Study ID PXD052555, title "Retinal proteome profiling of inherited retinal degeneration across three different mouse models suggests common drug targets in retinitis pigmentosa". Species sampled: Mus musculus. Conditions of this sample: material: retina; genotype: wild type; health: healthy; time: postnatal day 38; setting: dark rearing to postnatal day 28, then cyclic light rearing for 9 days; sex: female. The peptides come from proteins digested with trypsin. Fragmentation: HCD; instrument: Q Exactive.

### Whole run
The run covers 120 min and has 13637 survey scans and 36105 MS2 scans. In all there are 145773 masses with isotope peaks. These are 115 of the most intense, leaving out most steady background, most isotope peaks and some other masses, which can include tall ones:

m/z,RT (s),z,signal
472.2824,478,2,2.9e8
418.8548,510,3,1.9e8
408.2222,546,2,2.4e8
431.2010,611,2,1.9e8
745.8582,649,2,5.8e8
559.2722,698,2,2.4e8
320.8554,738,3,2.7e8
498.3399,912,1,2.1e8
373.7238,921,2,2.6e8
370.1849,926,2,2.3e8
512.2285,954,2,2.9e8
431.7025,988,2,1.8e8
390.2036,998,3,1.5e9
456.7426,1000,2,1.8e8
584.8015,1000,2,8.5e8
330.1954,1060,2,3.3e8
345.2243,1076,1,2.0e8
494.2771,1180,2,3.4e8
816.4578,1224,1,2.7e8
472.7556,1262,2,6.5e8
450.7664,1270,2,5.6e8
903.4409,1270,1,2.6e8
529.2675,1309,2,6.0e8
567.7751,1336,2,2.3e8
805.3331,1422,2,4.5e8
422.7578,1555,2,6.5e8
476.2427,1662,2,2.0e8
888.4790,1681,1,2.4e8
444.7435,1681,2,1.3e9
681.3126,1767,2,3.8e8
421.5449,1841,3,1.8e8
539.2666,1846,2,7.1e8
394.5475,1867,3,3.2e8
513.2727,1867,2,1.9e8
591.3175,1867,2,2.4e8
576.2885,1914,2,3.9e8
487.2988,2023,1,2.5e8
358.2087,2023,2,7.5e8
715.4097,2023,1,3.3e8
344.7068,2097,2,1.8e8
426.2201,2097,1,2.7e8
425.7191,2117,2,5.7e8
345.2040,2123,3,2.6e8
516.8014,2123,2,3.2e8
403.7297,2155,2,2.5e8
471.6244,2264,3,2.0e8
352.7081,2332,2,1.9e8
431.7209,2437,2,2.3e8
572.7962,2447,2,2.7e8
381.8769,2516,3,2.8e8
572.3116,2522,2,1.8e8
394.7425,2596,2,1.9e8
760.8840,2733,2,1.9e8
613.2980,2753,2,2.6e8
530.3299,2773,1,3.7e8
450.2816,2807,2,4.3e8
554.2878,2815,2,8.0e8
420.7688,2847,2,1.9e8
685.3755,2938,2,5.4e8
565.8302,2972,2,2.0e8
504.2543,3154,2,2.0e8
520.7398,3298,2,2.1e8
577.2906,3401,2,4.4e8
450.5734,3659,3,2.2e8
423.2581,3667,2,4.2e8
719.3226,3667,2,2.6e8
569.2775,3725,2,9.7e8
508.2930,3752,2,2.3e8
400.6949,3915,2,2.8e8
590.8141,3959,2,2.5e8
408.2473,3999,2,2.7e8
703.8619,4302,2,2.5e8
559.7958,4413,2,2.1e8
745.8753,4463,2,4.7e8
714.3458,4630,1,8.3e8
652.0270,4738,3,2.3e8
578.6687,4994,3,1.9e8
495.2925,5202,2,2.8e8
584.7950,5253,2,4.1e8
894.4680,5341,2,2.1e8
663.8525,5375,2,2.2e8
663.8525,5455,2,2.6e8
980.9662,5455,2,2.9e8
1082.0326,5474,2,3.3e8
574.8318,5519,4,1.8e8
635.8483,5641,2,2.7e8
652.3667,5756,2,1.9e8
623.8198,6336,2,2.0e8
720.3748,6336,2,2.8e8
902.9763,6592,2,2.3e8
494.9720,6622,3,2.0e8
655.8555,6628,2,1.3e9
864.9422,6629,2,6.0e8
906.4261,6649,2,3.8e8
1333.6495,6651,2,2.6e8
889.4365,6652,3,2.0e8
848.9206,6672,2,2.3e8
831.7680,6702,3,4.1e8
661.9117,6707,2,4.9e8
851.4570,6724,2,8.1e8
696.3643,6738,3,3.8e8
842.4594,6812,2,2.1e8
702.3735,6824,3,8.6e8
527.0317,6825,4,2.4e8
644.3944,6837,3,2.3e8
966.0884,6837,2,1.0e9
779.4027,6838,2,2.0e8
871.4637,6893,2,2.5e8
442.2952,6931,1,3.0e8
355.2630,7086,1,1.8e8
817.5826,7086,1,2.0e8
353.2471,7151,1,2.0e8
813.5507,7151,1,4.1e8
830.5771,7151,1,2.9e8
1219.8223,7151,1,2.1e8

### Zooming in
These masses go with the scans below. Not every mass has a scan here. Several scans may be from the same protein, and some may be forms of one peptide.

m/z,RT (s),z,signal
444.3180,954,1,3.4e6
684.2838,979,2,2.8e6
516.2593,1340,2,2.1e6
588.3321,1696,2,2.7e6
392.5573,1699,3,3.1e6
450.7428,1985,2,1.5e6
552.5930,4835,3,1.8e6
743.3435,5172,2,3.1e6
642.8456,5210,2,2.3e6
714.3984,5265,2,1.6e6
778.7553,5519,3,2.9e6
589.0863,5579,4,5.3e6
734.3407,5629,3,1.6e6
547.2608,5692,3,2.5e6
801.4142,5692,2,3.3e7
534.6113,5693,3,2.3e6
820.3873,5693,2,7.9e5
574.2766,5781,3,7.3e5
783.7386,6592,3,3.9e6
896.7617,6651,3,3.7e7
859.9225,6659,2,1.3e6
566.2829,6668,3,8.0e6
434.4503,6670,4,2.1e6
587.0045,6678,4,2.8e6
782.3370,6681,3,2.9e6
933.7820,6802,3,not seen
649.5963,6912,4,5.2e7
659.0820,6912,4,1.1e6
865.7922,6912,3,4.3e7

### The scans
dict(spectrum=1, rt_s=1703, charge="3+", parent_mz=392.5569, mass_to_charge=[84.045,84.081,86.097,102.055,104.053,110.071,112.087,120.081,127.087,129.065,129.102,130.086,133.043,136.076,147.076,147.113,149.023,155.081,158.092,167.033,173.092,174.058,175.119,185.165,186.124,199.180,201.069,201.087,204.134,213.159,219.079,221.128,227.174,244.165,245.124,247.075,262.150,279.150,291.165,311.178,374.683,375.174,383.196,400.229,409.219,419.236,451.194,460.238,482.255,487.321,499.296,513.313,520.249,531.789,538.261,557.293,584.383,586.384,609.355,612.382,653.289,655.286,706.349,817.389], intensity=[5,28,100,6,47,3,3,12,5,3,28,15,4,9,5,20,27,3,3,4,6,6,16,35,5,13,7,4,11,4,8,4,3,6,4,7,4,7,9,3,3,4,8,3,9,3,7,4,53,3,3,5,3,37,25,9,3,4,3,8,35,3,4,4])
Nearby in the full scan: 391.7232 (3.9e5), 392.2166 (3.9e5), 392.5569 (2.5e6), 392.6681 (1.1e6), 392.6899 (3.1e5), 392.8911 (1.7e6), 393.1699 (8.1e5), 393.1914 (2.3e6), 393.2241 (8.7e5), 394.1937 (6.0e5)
Best candidate: LVTRAAIC(+57.02)SGK, confident, 99%
Annotation: 84.08 imm. K-NH3; 86.10 imm. L/I; 112.09 imm. R-NH3; 129.10 y1-H2O; 130.09 y1-NH3; 133.04 imm. C(cam); 147.11 y1; 185.17 a2; 186.12 y2-H2O; 204.13 y2; 213.16 b2; 291.17 y3; 400.23 int(TRAA); 451.19 y4; 482.26 y9²⁺; 531.79 y10²⁺; 584.38 a6; 612.38 b6; 706.35 y7

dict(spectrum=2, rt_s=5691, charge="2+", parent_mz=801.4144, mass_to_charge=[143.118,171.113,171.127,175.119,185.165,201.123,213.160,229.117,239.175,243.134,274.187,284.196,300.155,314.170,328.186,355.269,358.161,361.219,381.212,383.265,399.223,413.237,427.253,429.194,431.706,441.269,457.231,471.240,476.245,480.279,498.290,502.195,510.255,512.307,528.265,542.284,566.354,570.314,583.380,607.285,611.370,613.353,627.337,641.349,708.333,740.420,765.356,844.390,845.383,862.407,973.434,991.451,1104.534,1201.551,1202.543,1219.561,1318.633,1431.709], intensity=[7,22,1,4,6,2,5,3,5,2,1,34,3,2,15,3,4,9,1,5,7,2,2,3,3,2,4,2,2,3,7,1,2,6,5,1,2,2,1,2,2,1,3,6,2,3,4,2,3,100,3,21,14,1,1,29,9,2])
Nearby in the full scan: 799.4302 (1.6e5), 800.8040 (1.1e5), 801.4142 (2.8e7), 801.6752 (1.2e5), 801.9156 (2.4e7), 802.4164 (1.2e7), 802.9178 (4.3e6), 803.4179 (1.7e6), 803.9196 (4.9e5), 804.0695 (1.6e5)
Best candidate: AVLVDLEPGTMDSVR, confident, 99%
Annotation: 143.12 a2; 171.11 b2; 175.12 y1; 185.17 int(VL-CO); 201.12 int(DL-CO); 213.16 int(VL); 229.12 int(DL); 243.13 int(LE); 274.19 y2; 284.20 b3; 328.19 int(LVD); 355.27 a4; 358.16 int(DLE); 361.22 y3; 383.27 b4; 427.25 int(VLVD); 431.71 y8²⁺; 441.27 int(LVDL); 457.23 int(VDLE); 476.25 y4; 480.28 b5-H2O; 498.29 b5; 502.20 int(PGTMD); 583.38 a6; 607.29 y5; 611.37 b6; 708.33 y6; 740.42 b7; 765.36 y7; 844.39 y8-H2O; 845.38 y8-NH3; 862.41 y8; 973.43 y9-H2O; 991.45 y9; 1104.53 y10; 1201.55 y11-H2O; 1202.54 y11-NH3; 1219.56 y11; 1318.63 y12; 1431.71 y13

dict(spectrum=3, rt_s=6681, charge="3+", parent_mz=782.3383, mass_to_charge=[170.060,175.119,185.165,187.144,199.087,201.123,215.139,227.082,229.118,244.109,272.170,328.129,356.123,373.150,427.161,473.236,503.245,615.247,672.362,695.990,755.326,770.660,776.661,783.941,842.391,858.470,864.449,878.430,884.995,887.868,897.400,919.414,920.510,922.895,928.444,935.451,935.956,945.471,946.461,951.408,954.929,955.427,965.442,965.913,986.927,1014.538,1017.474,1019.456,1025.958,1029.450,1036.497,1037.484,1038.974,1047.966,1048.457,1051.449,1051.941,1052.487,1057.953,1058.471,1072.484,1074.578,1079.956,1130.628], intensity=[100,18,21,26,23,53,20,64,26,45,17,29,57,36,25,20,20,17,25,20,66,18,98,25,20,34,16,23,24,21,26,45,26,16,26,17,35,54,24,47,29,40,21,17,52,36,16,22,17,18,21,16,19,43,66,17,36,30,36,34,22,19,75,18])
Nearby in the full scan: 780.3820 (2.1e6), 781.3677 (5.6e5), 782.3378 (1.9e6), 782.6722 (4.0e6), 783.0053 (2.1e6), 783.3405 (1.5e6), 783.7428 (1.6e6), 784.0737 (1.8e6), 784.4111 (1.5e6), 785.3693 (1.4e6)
Best candidate: WGEAGAEYVVESTGVFTTM(+15.99)EK, carrying a calcium ion in place of two protons (+37.947 Da) at an undetermined site, possible, 40%
Annotation: 244.11 b2; 373.15 b3; 755.33 y6-NH3; 776.66 prec-NH3³⁺; 864.45 y8-CH4SO; 919.41 y17-CH4SO²⁺; 922.90 y16²⁺; 928.44 y8; 951.41 y17²⁺; 954.93 y18-CH4SO²⁺; 955.43 y18-CH4SO²⁺+i; 986.93 y18²⁺; 1019.46 y19-CH4SO²⁺; 1047.97 y20-CH4SO²⁺; 1051.45 y19²⁺; 1051.94 y19²⁺+i; 1079.96 y20²⁺

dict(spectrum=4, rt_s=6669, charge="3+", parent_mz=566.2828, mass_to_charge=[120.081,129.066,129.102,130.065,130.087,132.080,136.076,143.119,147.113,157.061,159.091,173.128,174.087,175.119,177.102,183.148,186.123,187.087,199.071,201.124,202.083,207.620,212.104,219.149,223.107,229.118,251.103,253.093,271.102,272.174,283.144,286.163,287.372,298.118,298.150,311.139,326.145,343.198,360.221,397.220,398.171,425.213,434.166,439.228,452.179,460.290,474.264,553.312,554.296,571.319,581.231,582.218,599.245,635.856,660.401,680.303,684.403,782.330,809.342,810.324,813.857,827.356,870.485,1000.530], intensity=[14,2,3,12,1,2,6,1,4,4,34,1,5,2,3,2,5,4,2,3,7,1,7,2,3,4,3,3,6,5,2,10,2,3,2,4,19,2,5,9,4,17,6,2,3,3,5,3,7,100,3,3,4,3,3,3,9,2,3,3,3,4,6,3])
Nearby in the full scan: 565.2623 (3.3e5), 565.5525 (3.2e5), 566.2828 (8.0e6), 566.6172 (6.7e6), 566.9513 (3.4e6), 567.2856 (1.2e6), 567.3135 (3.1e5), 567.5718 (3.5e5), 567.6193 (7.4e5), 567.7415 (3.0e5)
Best candidate: NSSYFVEWIPNNVK, confident, 99%
Annotation: 120.08 imm. F; 129.10 y1-H2O; 130.09 y1-NH3; 136.08 imm. Y; 147.11 y1; 159.09 imm. W; 174.09 a2; 201.12 int(VE-CO); 202.08 b2; 212.10 int(PN); 223.11 int(SY-CO); 229.12 int(VE); 251.10 int(SY); 271.10 b3-H2O; 283.14 int(YF-CO); 286.16 y5²⁺; 311.14 int(YF); 326.15 int(PNN); 343.20 y3-NH3; 360.22 y3; 397.22 int(WIP); 398.17 int(SYF); 425.21 int(PNNV); 434.17 b4-H2O; 439.23 int(IPNN); 452.18 b4; 474.26 y4; 554.30 y5-NH3; 571.32 y5; 581.23 b5-H2O; 582.22 b5-NH3; 599.25 b5; 680.30 b6-H2O; 684.40 y6; 809.34 b7-H2O; 810.32 b7-NH3; 827.36 b7; 870.49 y7

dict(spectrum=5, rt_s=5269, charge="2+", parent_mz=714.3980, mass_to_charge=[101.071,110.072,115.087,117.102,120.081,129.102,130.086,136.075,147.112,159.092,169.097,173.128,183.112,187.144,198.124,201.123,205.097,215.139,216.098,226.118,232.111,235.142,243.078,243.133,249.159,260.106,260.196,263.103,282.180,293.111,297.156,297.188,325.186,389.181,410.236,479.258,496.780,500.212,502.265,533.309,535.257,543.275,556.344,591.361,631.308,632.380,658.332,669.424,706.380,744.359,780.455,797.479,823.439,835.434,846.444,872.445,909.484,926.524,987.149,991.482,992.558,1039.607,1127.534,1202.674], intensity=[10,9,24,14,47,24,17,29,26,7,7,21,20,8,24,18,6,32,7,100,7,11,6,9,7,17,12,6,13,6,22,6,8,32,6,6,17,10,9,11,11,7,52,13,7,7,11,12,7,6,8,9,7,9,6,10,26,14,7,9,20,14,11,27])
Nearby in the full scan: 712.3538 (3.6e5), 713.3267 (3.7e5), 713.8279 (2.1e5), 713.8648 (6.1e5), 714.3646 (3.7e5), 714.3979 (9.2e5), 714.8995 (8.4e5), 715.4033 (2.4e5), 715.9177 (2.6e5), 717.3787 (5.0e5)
Best candidate: PQYLEQLPAQLK, confident, 99%
Annotation: 101.07 imm. Q; 129.10 y1-H2O; 130.09 y1-NH3; 136.08 imm. Y; 147.11 y1; 169.10 int(PA); 198.12 a2; 215.14 int(LE-CO); 226.12 b2; 243.13 int(LE); 260.20 y2; 282.18 int(LPA); 297.16 int(PAQ); 389.18 b3; 410.24 int(QLPA); 502.27 b4; 556.34 y5; 631.31 b5; 669.42 y6; 780.46 y7-NH3; 797.48 y7; 872.45 b7; 926.52 y8; 1039.61 y9; 1202.67 y10

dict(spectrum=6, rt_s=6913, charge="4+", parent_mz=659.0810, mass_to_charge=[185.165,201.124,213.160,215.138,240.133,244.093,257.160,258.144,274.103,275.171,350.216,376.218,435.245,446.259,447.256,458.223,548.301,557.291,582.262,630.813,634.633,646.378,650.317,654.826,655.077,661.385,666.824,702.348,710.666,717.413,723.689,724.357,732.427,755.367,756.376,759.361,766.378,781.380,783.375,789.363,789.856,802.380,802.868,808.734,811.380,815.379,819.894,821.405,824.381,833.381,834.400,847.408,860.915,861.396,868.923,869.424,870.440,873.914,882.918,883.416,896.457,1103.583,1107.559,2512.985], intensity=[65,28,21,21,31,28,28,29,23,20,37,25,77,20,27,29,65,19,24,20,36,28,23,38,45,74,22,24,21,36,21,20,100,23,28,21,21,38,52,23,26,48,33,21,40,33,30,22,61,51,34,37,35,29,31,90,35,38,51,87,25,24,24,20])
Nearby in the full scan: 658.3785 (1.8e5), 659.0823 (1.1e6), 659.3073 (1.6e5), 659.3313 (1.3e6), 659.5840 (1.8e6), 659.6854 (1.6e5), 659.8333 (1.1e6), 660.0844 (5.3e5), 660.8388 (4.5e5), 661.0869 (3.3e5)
Best candidate: unidentified

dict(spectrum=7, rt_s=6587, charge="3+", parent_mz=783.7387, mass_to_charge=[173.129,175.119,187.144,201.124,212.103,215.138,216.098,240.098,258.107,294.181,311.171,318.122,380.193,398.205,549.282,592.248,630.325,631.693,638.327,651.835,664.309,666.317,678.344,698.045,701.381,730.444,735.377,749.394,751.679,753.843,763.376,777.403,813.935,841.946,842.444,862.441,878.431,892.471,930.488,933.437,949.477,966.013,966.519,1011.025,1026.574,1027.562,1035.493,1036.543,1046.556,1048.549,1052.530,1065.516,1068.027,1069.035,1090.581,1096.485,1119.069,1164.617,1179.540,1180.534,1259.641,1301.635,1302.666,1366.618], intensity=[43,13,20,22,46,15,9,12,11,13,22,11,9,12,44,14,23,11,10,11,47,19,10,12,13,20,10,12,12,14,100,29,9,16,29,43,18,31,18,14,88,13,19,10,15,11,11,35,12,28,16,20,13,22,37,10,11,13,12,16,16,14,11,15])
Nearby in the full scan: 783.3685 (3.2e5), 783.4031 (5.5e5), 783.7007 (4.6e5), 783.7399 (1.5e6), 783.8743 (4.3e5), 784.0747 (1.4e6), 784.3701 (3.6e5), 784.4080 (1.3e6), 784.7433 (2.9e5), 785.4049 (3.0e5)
Best candidate: LTGM(+15.99)AFRVPTPNVSVVDLTC(+57.02)R, confident, 99%
Annotation: 175.12 y1; 187.14 a2; 212.10 int(PN); 215.14 b2; 311.17 int(PNV); 318.12 y2-NH3; 398.21 int(PNVS); 549.28 y4; 630.33 y11²⁺; 664.31 y5; 735.38 b14-H2O²⁺; 763.38 y6; 862.44 y7; 892.47 b8; 930.49 y16²⁺; 949.48 y8; 966.01 y17²⁺; 966.52 y17²⁺+i; 1026.57 b10-CH4SO; 1048.55 y9; 1090.58 b10; 1259.64 y11

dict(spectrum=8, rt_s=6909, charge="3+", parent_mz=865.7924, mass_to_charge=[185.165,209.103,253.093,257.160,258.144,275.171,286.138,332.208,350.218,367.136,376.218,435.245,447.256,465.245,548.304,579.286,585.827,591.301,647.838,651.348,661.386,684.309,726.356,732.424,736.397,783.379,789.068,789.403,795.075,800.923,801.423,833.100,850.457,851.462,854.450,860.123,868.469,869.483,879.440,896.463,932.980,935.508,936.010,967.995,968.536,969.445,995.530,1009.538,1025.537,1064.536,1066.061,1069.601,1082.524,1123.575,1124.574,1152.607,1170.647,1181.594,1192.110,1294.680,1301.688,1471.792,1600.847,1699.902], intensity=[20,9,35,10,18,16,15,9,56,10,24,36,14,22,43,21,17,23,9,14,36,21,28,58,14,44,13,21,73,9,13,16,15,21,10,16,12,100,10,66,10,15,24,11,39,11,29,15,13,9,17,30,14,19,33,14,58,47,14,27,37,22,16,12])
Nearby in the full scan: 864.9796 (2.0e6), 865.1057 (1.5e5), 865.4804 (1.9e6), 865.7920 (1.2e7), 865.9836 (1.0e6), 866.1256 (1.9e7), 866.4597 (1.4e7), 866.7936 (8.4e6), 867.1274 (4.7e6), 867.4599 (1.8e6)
Best candidate: VIHDNFGIVEGLMTTVHAITATQK, confident, 99%
Annotation: 185.17 a2; 209.10 int(HA); 253.09 int(HD); 257.16 y2-H2O; 258.14 y2-NH3; 275.17 y2; 286.14 int(VEG); 332.21 b3-H2O; 350.22 b3; 367.14 int(HDN); 376.22 y3; 435.25 y8²⁺; 447.26 y4; 465.25 b4; 548.30 y5; 579.29 b5; 585.83 y11²⁺; 591.30 b11²⁺; 647.84 b12²⁺; 651.35 y12²⁺; 661.39 y6; 726.36 b6; 732.42 y7; 736.40 y14²⁺; 783.38 b7; 795.08 y22³⁺; 800.92 y15²⁺; 801.42 y15²⁺+i; 850.46 y16²⁺; 860.12 prec-NH3³⁺; 868.47 a8; 869.48 y8; 879.44 b8-NH3; 896.46 b8; 935.51 y18²⁺; 936.01 y18²⁺+i; 968.00 b18²⁺; 995.53 b9; 1066.06 y20²⁺; 1069.60 y10; 1123.58 y21²⁺; 1124.57 b10; 1170.65 y11; 1181.59 b11; 1192.11 y22²⁺; 1294.68 b12; 1301.69 y12; 1471.79 y14; 1600.85 y15; 1699.90 y16

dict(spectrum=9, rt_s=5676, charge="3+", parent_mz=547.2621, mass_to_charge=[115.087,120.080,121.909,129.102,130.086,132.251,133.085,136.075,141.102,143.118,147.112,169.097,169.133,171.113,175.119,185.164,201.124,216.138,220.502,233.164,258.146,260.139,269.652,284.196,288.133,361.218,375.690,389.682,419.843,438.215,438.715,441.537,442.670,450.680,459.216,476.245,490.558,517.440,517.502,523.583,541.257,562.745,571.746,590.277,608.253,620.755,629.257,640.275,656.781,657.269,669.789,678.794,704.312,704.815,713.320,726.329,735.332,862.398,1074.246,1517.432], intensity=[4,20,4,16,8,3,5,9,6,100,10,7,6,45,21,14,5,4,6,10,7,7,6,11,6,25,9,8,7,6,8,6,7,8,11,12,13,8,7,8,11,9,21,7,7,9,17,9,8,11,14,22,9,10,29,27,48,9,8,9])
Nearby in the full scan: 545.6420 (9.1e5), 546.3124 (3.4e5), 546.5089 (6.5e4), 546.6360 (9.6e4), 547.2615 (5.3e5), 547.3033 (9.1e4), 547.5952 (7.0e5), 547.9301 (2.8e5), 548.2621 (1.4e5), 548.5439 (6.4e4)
Against scan 2, the neutral mass is about 37.95 Da heavier. Shared peaks include scan 2's b2, b3, y1, y3 and y4.
Best candidate: AVLVDLEPGTMDSVR, carrying a calcium ion in place of two protons (+37.947 Da) at an undetermined site, probable, 90%
Annotation: 143.12 a2; 171.11 b2; 175.12 y1; 284.20 b3; 361.22 y3; 459.22 y4-NH3; 476.25 y4; 490.56 y13³⁺; 523.58 y14³⁺; 541.26 prec-H2O³⁺; 571.75 y10²⁺; 629.26 y11²⁺; 669.79 y12-H2O²⁺; 678.79 y12²⁺; 726.33 y13-H2O²⁺; 735.33 y13²⁺

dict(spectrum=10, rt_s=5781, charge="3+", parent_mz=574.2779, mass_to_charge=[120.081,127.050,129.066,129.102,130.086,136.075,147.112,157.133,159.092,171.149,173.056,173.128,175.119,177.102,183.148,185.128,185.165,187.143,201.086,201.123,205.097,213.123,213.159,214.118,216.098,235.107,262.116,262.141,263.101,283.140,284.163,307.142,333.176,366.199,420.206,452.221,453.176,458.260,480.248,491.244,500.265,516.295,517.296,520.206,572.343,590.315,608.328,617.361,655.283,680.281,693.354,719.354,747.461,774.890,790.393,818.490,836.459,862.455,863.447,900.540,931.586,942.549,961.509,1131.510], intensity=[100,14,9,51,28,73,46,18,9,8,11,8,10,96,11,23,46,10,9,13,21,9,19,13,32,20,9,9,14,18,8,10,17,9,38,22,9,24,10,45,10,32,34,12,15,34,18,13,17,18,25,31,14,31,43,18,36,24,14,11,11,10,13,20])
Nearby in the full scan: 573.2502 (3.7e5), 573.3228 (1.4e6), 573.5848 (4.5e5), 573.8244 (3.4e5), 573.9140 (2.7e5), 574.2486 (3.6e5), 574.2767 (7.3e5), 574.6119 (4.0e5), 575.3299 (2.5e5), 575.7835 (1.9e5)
Best candidate: GDYYRYLAEVASGEK, confident, 99%
Annotation: 129.10 y1-H2O; 130.09 y1-NH3; 136.08 imm. Y; 147.11 y1; 173.06 b2; 216.10 int(ASG); 333.18 y3; 420.21 y4; 491.24 y5; 590.32 y6; 655.28 b5; 693.35 y12²⁺; 719.35 y7; 774.89 y13²⁺; 790.39 y8; 1131.51 b9

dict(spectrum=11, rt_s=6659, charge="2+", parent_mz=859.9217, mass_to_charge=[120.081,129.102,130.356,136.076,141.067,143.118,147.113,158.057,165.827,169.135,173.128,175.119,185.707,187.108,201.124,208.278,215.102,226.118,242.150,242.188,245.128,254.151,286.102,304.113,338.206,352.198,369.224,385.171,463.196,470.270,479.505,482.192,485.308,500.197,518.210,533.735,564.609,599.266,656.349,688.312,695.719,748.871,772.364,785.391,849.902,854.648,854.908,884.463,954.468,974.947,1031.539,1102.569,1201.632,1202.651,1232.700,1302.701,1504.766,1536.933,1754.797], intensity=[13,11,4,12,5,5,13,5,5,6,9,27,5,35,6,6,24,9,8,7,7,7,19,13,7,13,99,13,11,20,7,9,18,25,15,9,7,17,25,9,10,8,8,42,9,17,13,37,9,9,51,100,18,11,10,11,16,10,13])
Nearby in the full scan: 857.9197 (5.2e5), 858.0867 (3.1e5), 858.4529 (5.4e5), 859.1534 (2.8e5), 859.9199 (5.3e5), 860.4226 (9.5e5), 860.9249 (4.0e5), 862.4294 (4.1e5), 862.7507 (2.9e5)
Best candidate: DVSDTVAFVEWTPPR, confident, 99%
Annotation: 120.08 imm. F; 173.13 int(TV-CO); 175.12 y1; 187.11 a2; 201.12 int(TV); 215.10 b2; 286.10 int(SDT-H2O); 304.11 int(SDT); 352.20 y3-NH3; 369.22 y3; 470.27 y4; 500.20 b5-H2O; 518.21 b5; 599.27 b6-H2O; 656.35 y5; 688.31 b7; 785.39 y6; 884.46 y7; 1031.54 y8; 1102.57 y9; 1201.63 y10; 1302.70 y11

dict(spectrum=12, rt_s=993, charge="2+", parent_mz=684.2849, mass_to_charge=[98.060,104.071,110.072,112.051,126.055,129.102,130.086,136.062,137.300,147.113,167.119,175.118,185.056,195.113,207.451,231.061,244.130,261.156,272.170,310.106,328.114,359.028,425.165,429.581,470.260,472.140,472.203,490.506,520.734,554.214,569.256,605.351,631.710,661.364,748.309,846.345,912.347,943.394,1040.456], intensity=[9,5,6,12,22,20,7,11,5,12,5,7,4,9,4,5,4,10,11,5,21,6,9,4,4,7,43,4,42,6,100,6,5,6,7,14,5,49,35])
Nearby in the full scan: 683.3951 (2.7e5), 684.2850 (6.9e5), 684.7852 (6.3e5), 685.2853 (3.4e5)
Best candidate: DDPPPPEDDENK, confident, 99%
Annotation: 129.10 y1-H2O; 130.09 y1-NH3; 147.11 y1; 167.12 int(PP-CO); 195.11 int(PP); 231.06 b2; 244.13 y2-NH3; 261.16 y2; 310.11 b3-H2O; 328.11 b3; 425.17 b4; 472.20 y8²⁺; 520.73 y9²⁺; 569.26 y10²⁺; 748.31 b7; 846.35 y7; 943.39 y8; 1040.46 y9

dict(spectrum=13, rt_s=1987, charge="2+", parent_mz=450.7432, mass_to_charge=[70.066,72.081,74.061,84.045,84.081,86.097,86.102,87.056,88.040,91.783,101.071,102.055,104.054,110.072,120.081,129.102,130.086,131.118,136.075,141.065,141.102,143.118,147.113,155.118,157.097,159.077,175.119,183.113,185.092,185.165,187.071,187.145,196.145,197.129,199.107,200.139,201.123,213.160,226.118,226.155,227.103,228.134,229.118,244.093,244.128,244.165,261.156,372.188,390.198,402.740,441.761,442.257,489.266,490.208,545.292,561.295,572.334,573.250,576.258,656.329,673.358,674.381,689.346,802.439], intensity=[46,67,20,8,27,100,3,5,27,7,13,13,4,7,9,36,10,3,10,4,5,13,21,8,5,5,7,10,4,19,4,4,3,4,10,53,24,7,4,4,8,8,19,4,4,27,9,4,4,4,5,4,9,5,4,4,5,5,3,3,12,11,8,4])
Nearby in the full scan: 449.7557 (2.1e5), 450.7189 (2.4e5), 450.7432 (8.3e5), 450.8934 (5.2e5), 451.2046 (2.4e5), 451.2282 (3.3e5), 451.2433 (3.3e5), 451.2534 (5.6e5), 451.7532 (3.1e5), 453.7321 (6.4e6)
Best candidate: NIQDSVPK, probable, 95%
Annotation: 70.07 imm. P; 72.08 imm. V; 84.05 imm. Q-NH3; 84.08 imm. K-NH3; 86.10 imm. L/I; 87.06 a1; 88.04 imm. D; 101.07 imm. Q; 129.10 y1-H2O; 130.09 y1-NH3; 147.11 y1; 197.13 int(VP); 200.14 a2; 226.16 y2-H2O; 228.13 b2; 244.09 int(QD); 244.17 y2; 545.29 y5; 656.33 y6-NH3

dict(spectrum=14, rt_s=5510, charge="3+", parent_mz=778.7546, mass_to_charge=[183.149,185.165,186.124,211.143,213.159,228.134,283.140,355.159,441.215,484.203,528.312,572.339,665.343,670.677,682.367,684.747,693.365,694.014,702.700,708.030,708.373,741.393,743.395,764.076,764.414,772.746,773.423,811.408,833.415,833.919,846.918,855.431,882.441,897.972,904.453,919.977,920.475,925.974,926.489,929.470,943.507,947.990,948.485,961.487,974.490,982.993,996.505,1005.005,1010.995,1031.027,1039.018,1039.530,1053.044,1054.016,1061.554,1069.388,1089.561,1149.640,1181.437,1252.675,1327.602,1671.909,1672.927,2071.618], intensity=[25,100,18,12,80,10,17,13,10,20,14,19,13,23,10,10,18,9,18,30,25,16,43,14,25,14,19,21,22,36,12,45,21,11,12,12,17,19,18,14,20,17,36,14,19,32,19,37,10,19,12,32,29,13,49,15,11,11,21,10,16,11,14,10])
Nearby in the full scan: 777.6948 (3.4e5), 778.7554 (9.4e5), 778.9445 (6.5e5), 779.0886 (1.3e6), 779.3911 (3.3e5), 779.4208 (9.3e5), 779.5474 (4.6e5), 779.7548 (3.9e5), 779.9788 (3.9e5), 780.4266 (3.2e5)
Best candidate: LVINGKPITIFQERDPTNIK with a calcium ion in place of two protons (+37.947 Da); the site is not settled, possible, 40%
Annotation: 185.17 a2; 213.16 b2; 441.22 y7²⁺; 572.34 y5; 772.75 prec-H2O³⁺; 846.92 y14-NH3²⁺; 855.43 y14²⁺; 947.99 y16²⁺; 948.49 y16²⁺+i; 996.51 y17-NH3²⁺; 1005.01 y17²⁺; 1053.04 y18-NH3²⁺; 1061.55 y18²⁺

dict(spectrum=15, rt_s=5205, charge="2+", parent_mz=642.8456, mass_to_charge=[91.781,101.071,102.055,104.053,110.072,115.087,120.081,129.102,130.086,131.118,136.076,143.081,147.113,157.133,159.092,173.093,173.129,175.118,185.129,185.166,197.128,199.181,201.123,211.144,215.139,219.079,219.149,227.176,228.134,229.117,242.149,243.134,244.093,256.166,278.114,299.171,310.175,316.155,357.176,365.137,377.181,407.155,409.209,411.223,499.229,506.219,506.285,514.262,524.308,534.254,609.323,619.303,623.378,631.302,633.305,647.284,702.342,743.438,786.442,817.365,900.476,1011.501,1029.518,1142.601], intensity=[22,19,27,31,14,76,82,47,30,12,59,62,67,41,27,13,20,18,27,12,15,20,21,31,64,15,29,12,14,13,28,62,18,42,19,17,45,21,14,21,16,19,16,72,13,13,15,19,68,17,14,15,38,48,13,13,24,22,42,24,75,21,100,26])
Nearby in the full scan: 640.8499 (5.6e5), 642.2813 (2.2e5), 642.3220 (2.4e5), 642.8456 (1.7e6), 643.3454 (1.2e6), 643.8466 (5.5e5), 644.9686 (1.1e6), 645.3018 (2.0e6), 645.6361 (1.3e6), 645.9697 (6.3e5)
Best candidate: AAIENYVLTYK, confident, 99%
Annotation: 102.06 imm. E; 115.09 a2; 129.10 y1-H2O; 130.09 y1-NH3; 136.08 imm. Y; 143.08 b2; 147.11 y1; 157.13 int(AI-CO); 185.13 int(AI); 197.13 int(LT-H2O); 215.14 int(LT); 243.13 int(IE); 244.09 int(EN); 256.17 b3; 278.11 int(NY); 310.18 y2; 357.18 int(IEN); 377.18 int(NYV); 407.16 int(ENY); 411.22 y3; 524.31 y4; 623.38 y5; 786.44 y6; 900.48 y7; 1011.50 y8-H2O; 1029.52 y8; 1142.60 y9

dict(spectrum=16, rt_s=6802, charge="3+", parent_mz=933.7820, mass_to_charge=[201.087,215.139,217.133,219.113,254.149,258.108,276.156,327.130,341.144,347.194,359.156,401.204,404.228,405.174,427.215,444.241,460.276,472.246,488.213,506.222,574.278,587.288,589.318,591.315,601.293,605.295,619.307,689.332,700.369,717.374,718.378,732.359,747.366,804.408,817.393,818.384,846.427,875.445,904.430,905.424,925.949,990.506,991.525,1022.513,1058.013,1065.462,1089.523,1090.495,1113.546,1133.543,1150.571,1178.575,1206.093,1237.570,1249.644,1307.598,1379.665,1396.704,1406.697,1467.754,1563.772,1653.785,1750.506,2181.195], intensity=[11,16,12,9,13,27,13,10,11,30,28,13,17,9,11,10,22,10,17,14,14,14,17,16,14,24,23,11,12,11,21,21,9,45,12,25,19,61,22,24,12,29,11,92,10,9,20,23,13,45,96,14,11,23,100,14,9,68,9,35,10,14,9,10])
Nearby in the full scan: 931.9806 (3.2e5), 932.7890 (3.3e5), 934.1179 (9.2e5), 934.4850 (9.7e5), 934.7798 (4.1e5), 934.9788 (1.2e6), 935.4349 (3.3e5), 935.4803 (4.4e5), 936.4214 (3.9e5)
Best candidate: SGPFGQIFRPDNFVFGQ(+0.98)SGAGNNWAK, likely, 70% or SGPFGQIFRPDNFVFGQSGAGNN(+0.98)WAK, unlikely, 10% or SGPFGQIFRPDNFVFGQSGAGN(+0.98)NWAK, unlikely, 5%
Annotation, assuming the first: 404.23 y3; 689.33 y6; 732.36 b13²⁺; 817.39 y8; 846.43 b15-H2O²⁺; 904.43 y9; 905.42 y17²⁺; 990.51 b9; 1090.50 y11; 1113.55 y20²⁺; 1206.09 y22²⁺; 1237.57 y12

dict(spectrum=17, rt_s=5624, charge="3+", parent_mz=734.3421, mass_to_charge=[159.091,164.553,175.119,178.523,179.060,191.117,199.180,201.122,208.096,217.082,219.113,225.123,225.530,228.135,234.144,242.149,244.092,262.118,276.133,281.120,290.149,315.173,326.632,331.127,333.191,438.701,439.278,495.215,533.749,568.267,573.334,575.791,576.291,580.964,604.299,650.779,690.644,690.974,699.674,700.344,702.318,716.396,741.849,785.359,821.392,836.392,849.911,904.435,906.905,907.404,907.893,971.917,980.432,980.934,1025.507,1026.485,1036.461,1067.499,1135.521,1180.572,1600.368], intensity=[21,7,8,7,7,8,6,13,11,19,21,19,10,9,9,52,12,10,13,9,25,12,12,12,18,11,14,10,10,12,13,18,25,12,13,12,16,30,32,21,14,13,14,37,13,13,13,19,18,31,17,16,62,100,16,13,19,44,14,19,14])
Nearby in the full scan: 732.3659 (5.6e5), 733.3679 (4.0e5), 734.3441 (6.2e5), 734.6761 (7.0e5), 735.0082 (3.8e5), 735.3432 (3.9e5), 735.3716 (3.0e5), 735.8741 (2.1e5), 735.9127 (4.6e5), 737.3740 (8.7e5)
Best candidate: IQFNESFAEMNRGTNEWK, probable, 90%
Annotation: 159.09 imm. W; 225.12 b2-NH3; 242.15 b2; 315.17 int(RGT); 333.19 y2; 568.27 y9²⁺; 702.32 b6-NH3; 741.85 y12²⁺; 785.36 y13²⁺; 906.91 y15²⁺; 907.40 y15²⁺+i; 971.92 y16-NH3²⁺; 980.43 y16²⁺; 980.93 y16²⁺+i; 1135.52 y9

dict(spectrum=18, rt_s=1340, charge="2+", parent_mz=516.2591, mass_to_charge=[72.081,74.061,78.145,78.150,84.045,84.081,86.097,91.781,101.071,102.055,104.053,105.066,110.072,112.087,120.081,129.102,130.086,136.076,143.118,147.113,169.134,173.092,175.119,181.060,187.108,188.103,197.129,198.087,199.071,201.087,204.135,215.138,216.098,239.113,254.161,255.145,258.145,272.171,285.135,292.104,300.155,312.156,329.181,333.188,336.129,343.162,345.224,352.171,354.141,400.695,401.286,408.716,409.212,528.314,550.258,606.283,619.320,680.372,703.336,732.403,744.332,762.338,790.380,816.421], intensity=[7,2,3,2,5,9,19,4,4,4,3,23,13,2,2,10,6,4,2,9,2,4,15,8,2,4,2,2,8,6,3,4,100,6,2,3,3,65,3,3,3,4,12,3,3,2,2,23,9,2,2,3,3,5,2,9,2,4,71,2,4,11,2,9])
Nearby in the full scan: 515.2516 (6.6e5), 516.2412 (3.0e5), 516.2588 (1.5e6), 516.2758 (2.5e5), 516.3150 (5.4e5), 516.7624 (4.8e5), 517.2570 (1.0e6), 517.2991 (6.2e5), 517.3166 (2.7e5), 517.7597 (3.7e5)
Best candidate: SQLPGSESAR, confident, 99%
Annotation: 84.05 imm. E-H2O; 86.10 imm. L/I; 101.07 imm. Q; 102.06 imm. E; 112.09 imm. R-NH3; 175.12 y1; 188.10 a2; 198.09 b2-H2O; 199.07 b2-NH3; 216.10 b2; 312.16 b3-NH3; 329.18 b3; 333.19 y3; 343.16 y7-H2O²⁺; 352.17 y7²⁺; 408.72 y8²⁺; 409.21 b4-NH3; 606.28 y6; 703.34 y7; 816.42 y8
Probable second peptide in the scan: HTDPVPDPR/2 at m/z 517.26, with 239.11 b2; 272.17 y2; 354.14 b3; 550.26 b5; 680.37 y6; 762.34 b7

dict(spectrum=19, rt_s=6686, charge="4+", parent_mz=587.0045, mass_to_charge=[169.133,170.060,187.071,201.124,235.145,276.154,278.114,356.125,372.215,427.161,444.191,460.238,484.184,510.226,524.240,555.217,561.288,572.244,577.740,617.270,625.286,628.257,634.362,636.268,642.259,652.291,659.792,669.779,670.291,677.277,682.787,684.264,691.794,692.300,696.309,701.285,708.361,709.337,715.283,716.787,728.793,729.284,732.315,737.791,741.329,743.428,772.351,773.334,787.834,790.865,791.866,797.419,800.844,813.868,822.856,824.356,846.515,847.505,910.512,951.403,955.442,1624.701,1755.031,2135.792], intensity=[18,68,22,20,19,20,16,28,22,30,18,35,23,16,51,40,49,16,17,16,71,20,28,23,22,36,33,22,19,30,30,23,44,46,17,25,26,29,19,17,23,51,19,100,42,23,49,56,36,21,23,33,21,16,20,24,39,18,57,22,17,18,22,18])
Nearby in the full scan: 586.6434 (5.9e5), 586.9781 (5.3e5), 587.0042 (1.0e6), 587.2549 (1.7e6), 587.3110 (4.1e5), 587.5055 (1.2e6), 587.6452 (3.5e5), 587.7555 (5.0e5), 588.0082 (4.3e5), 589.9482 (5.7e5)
Best candidate: WGEAGAEYVVESTGVFTTM(+15.99)EK with a calcium ion in place of two protons (+37.947 Da) (unlocalised), probable, 90%
Annotation: 276.15 y2; 444.19 b4; 460.24 y4-CH4SO; 524.24 y4; 561.29 y5-CH4SO; 572.24 b6; 625.29 y5; 642.26 y11²⁺; 659.79 y12-CH4SO²⁺; 682.79 y12-H2O²⁺; 691.79 y12²⁺; 692.30 y12²⁺+i; 701.29 b7; 732.32 y13-H2O²⁺; 741.33 y13²⁺; 772.35 y6; 790.87 y14-CH4SO²⁺; 822.86 y14²⁺; 951.40 y17²⁺

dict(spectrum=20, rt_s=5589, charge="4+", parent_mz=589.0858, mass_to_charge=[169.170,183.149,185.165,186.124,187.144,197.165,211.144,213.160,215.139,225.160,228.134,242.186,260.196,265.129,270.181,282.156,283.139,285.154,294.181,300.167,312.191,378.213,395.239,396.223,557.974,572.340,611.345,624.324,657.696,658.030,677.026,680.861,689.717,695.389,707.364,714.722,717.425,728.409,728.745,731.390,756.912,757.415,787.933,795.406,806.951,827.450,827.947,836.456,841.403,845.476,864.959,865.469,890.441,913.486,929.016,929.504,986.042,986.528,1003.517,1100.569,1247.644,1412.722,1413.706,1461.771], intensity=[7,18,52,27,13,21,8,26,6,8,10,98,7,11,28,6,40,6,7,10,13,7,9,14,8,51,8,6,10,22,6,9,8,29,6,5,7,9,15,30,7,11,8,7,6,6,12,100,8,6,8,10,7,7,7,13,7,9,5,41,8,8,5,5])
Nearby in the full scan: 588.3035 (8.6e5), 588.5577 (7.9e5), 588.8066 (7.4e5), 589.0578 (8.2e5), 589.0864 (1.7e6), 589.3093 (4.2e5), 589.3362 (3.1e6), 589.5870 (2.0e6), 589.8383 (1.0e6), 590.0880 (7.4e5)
Best candidate: (+57.02)-LVINGKPITIFQERDPTNIK, likely, 80%
Annotation: 183.15 int(PI-CO); 185.17 int(VI-CO); 186.12 int(GK); 187.14 int(IT-CO); 211.14 int(PI); 213.16 int(VI); 215.14 int(IT); 228.13 int(IN); 242.19 a2; 260.20 y2; 270.18 b2; 285.15 int(ING); 294.18 int(PIT-H2O); 300.17 int(NGK); 312.19 int(PIT); 557.97 y14³⁺; 572.34 y5; 624.32 y10²⁺; 657.70 y17³⁺; 658.03 y17³⁺+i; 680.86 y11²⁺; 695.39 y18³⁺; 728.41 y19³⁺; 728.75 y19³⁺+i; 731.39 y12²⁺; 787.93 y13²⁺; 827.45 y14-H2O²⁺; 827.95 y14-NH3²⁺; 836.46 y14²⁺; 929.02 y16²⁺; 986.04 y17²⁺; 1100.57 y9; 1247.64 y10; 1461.77 y12

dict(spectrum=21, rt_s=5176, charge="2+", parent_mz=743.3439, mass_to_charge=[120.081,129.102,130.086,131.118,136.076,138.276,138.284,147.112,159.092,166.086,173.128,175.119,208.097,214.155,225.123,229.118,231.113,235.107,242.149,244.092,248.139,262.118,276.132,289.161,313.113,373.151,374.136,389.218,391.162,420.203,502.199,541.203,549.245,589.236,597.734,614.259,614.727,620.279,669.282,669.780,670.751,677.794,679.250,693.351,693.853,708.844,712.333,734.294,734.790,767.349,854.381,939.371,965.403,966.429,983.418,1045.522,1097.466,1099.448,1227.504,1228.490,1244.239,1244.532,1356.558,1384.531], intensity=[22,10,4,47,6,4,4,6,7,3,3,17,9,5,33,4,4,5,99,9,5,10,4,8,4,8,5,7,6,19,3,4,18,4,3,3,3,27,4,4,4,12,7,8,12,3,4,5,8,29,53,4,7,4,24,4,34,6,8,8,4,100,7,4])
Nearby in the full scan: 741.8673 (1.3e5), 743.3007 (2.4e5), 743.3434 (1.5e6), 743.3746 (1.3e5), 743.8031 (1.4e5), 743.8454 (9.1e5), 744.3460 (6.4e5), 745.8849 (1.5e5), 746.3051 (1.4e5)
Best candidate: IQFNESFAEMNR, confident, 99%
Annotation: 120.08 imm. F; 175.12 y1; 214.16 a2; 225.12 b2-NH3; 235.11 int(SF); 242.15 b2; 244.09 int(NE); 248.14 int(QF-CO); 262.12 int(FN); 276.13 int(QF); 289.16 y2; 373.15 int(FNE-H2O); 389.22 b3; 391.16 int(FNE); 420.20 y3; 549.25 y4; 614.26 y10-NH3²⁺; 620.28 y5; 677.79 y11-H2O²⁺; 767.35 y6; 854.38 y7; 983.42 y8; 1097.47 y9; 1227.50 y10-NH3; 1244.53 y10

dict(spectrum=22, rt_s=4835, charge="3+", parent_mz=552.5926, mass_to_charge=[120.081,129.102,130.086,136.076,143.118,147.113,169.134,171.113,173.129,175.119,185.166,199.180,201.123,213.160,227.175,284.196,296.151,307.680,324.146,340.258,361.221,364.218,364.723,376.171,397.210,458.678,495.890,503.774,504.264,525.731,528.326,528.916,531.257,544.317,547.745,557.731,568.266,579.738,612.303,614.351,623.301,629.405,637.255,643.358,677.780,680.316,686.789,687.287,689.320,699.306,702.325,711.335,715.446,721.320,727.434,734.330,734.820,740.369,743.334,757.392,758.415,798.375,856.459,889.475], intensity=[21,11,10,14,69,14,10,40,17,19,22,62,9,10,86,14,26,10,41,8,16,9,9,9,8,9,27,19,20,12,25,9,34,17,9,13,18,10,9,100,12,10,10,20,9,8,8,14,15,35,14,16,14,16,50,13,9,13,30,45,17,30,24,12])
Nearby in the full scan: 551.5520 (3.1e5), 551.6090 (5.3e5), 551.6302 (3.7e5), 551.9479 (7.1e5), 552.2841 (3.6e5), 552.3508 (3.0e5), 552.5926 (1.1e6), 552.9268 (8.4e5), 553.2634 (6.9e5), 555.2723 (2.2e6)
Best candidate: AVLVDLEP(+15.99)GTMDSVR, carrying a calcium ion in place of two protons (+37.947 Da) at an undetermined site, possible, 50% or AVLVDLEPGTM(+15.99)DSVR plus a calcium ion in place of two protons (+37.947 Da), site not determined, possible, 40%
Annotation, assuming the first: 143.12 a2; 171.11 b2; 175.12 y1; 284.20 b3; 361.22 y3; 458.68 y8²⁺; 495.89 y13³⁺; 528.92 y14³⁺; 579.74 y10²⁺; 637.26 y11²⁺; 677.78 y12-H2O²⁺; 686.79 y12²⁺; 687.29 y12²⁺+i; 734.33 y13-H2O²⁺; 734.82 y13-NH3²⁺; 743.33 y13²⁺

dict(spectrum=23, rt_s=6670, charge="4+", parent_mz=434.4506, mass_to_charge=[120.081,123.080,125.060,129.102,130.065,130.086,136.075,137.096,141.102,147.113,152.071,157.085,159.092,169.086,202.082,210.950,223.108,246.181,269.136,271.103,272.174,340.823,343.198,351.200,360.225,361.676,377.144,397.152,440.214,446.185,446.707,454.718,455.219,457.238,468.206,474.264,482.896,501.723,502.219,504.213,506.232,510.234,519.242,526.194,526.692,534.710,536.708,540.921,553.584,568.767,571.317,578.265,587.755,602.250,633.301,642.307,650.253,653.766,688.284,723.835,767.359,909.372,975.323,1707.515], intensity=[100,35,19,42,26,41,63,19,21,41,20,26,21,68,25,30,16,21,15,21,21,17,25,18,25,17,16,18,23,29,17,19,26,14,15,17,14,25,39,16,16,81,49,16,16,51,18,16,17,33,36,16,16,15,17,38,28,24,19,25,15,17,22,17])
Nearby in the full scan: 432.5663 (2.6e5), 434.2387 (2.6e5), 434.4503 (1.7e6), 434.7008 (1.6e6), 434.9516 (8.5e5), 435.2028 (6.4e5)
Best candidate: none found

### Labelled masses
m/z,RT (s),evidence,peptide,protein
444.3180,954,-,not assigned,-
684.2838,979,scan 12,DDPPPPEDDENK,Skp1
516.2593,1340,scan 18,SQLPGSESAR,Hdgfl2
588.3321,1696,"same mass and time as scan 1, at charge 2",LVTRAAIC(+57.02)SGK,Gapdh
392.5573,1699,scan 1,LVTRAAIC(+57.02)SGK,Gapdh
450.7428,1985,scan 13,NIQDSVPK,Dnm1l
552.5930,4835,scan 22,AVLVDLEP(+15.99)GTMDSVR with a calcium ion in place of two protons (+37.947 Da) (unlocalised) (site uncertain),Tubb4b (or a close relative)
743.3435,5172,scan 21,IQFNESFAEMNR,Cox4i1
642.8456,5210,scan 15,AAIENYVLTYK,Tnr
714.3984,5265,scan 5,PQYLEQLPAQLK,Gstm5
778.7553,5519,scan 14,"LVINGKPITIFQERDPTNIK plus a calcium ion in place of two protons (+37.947 Da), site not determined (only a guess)","Gapdh, if the peptide is right"
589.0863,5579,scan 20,(+57.02)-LVINGKPITIFQERDPTNIK (uncertain),"Gapdh, if the peptide is right"
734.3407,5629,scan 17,IQFNESFAEMNRGTNEWK,Cox4i1
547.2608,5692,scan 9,"AVLVDLEPGTMDSVR and a calcium ion in place of two protons (+37.947 Da), position not fixed by the fragments",Tubb4b (or a close relative)
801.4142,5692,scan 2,AVLVDLEPGTMDSVR,Tubb4b (or a close relative)
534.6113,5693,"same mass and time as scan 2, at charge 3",AVLVDLEPGTMDSVR,Tubb4b (or a close relative)
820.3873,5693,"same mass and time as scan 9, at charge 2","AVLVDLEPGTMDSVR, carrying a calcium ion in place of two protons (+37.947 Da) at an undetermined site",Tubb4b (or a close relative)
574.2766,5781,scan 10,GDYYRYLAEVASGEK,Ywhah
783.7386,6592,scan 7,LTGM(+15.99)AFRVPTPNVSVVDLTC(+57.02)R,Gapdh (or a close relative)
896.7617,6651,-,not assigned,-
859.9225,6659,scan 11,DVSDTVAFVEWTPPR,Tnr
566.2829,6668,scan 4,NSSYFVEWIPNNVK,Tubb4b (or a close relative)
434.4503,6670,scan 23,not assigned,-
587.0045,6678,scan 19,WGEAGAEYVVESTGVFTTM(+15.99)EK with a calcium ion in place of two protons (+37.947 Da); the site is not settled,Gapdh
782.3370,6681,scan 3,"WGEAGAEYVVESTGVFTTM(+15.99)EK and a calcium ion in place of two protons (+37.947 Da), position not fixed by the fragments (only a guess)","Gapdh, if the peptide is right"
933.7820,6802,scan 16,SGPFGQIFRPDNFVFGQ(+0.98)SGAGNNWAK (site uncertain),Tubb4b (or a close relative)
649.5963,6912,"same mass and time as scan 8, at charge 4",VIHDNFGIVEGLMTTVHAITATQK,Gapdh
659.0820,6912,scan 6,not assigned,-
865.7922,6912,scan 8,VIHDNFGIVEGLMTTVHAITATQK,Gapdh

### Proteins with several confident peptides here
- Scans 1, 7, 8 and 19: 4 peptides of Glyceraldehyde-3-phosphate dehydrogenase (Gapdh, P16858). These scans cover residues 15-25, 85-105, 161-184 and 226-246 of its 333 residues. 1 of the peptides could also come from a close relative. Scans 3, 14 and 20 may belong here too.
- Scans 2, 4, 9, 16 and 22: 3 peptides of Tubulin beta-4B chain (Tubb4b, P68372). These scans cover residues 63-103 and 337-350 of its 445 residues. Each could also come from a close relative.
- Scans 11 and 15: 2 peptides of Tenascin-R (Tnr, Q8BYI9). These scans cover residues 514-528 and 1066-1076 of its 1358 residues.
- Scans 17 and 21: 2 peptides of Cytochrome c oxidase subunit 4 isoform 1, mitochondrial (Cox4i1, P19783). These scans cover residues 84-101 of its 169 residues.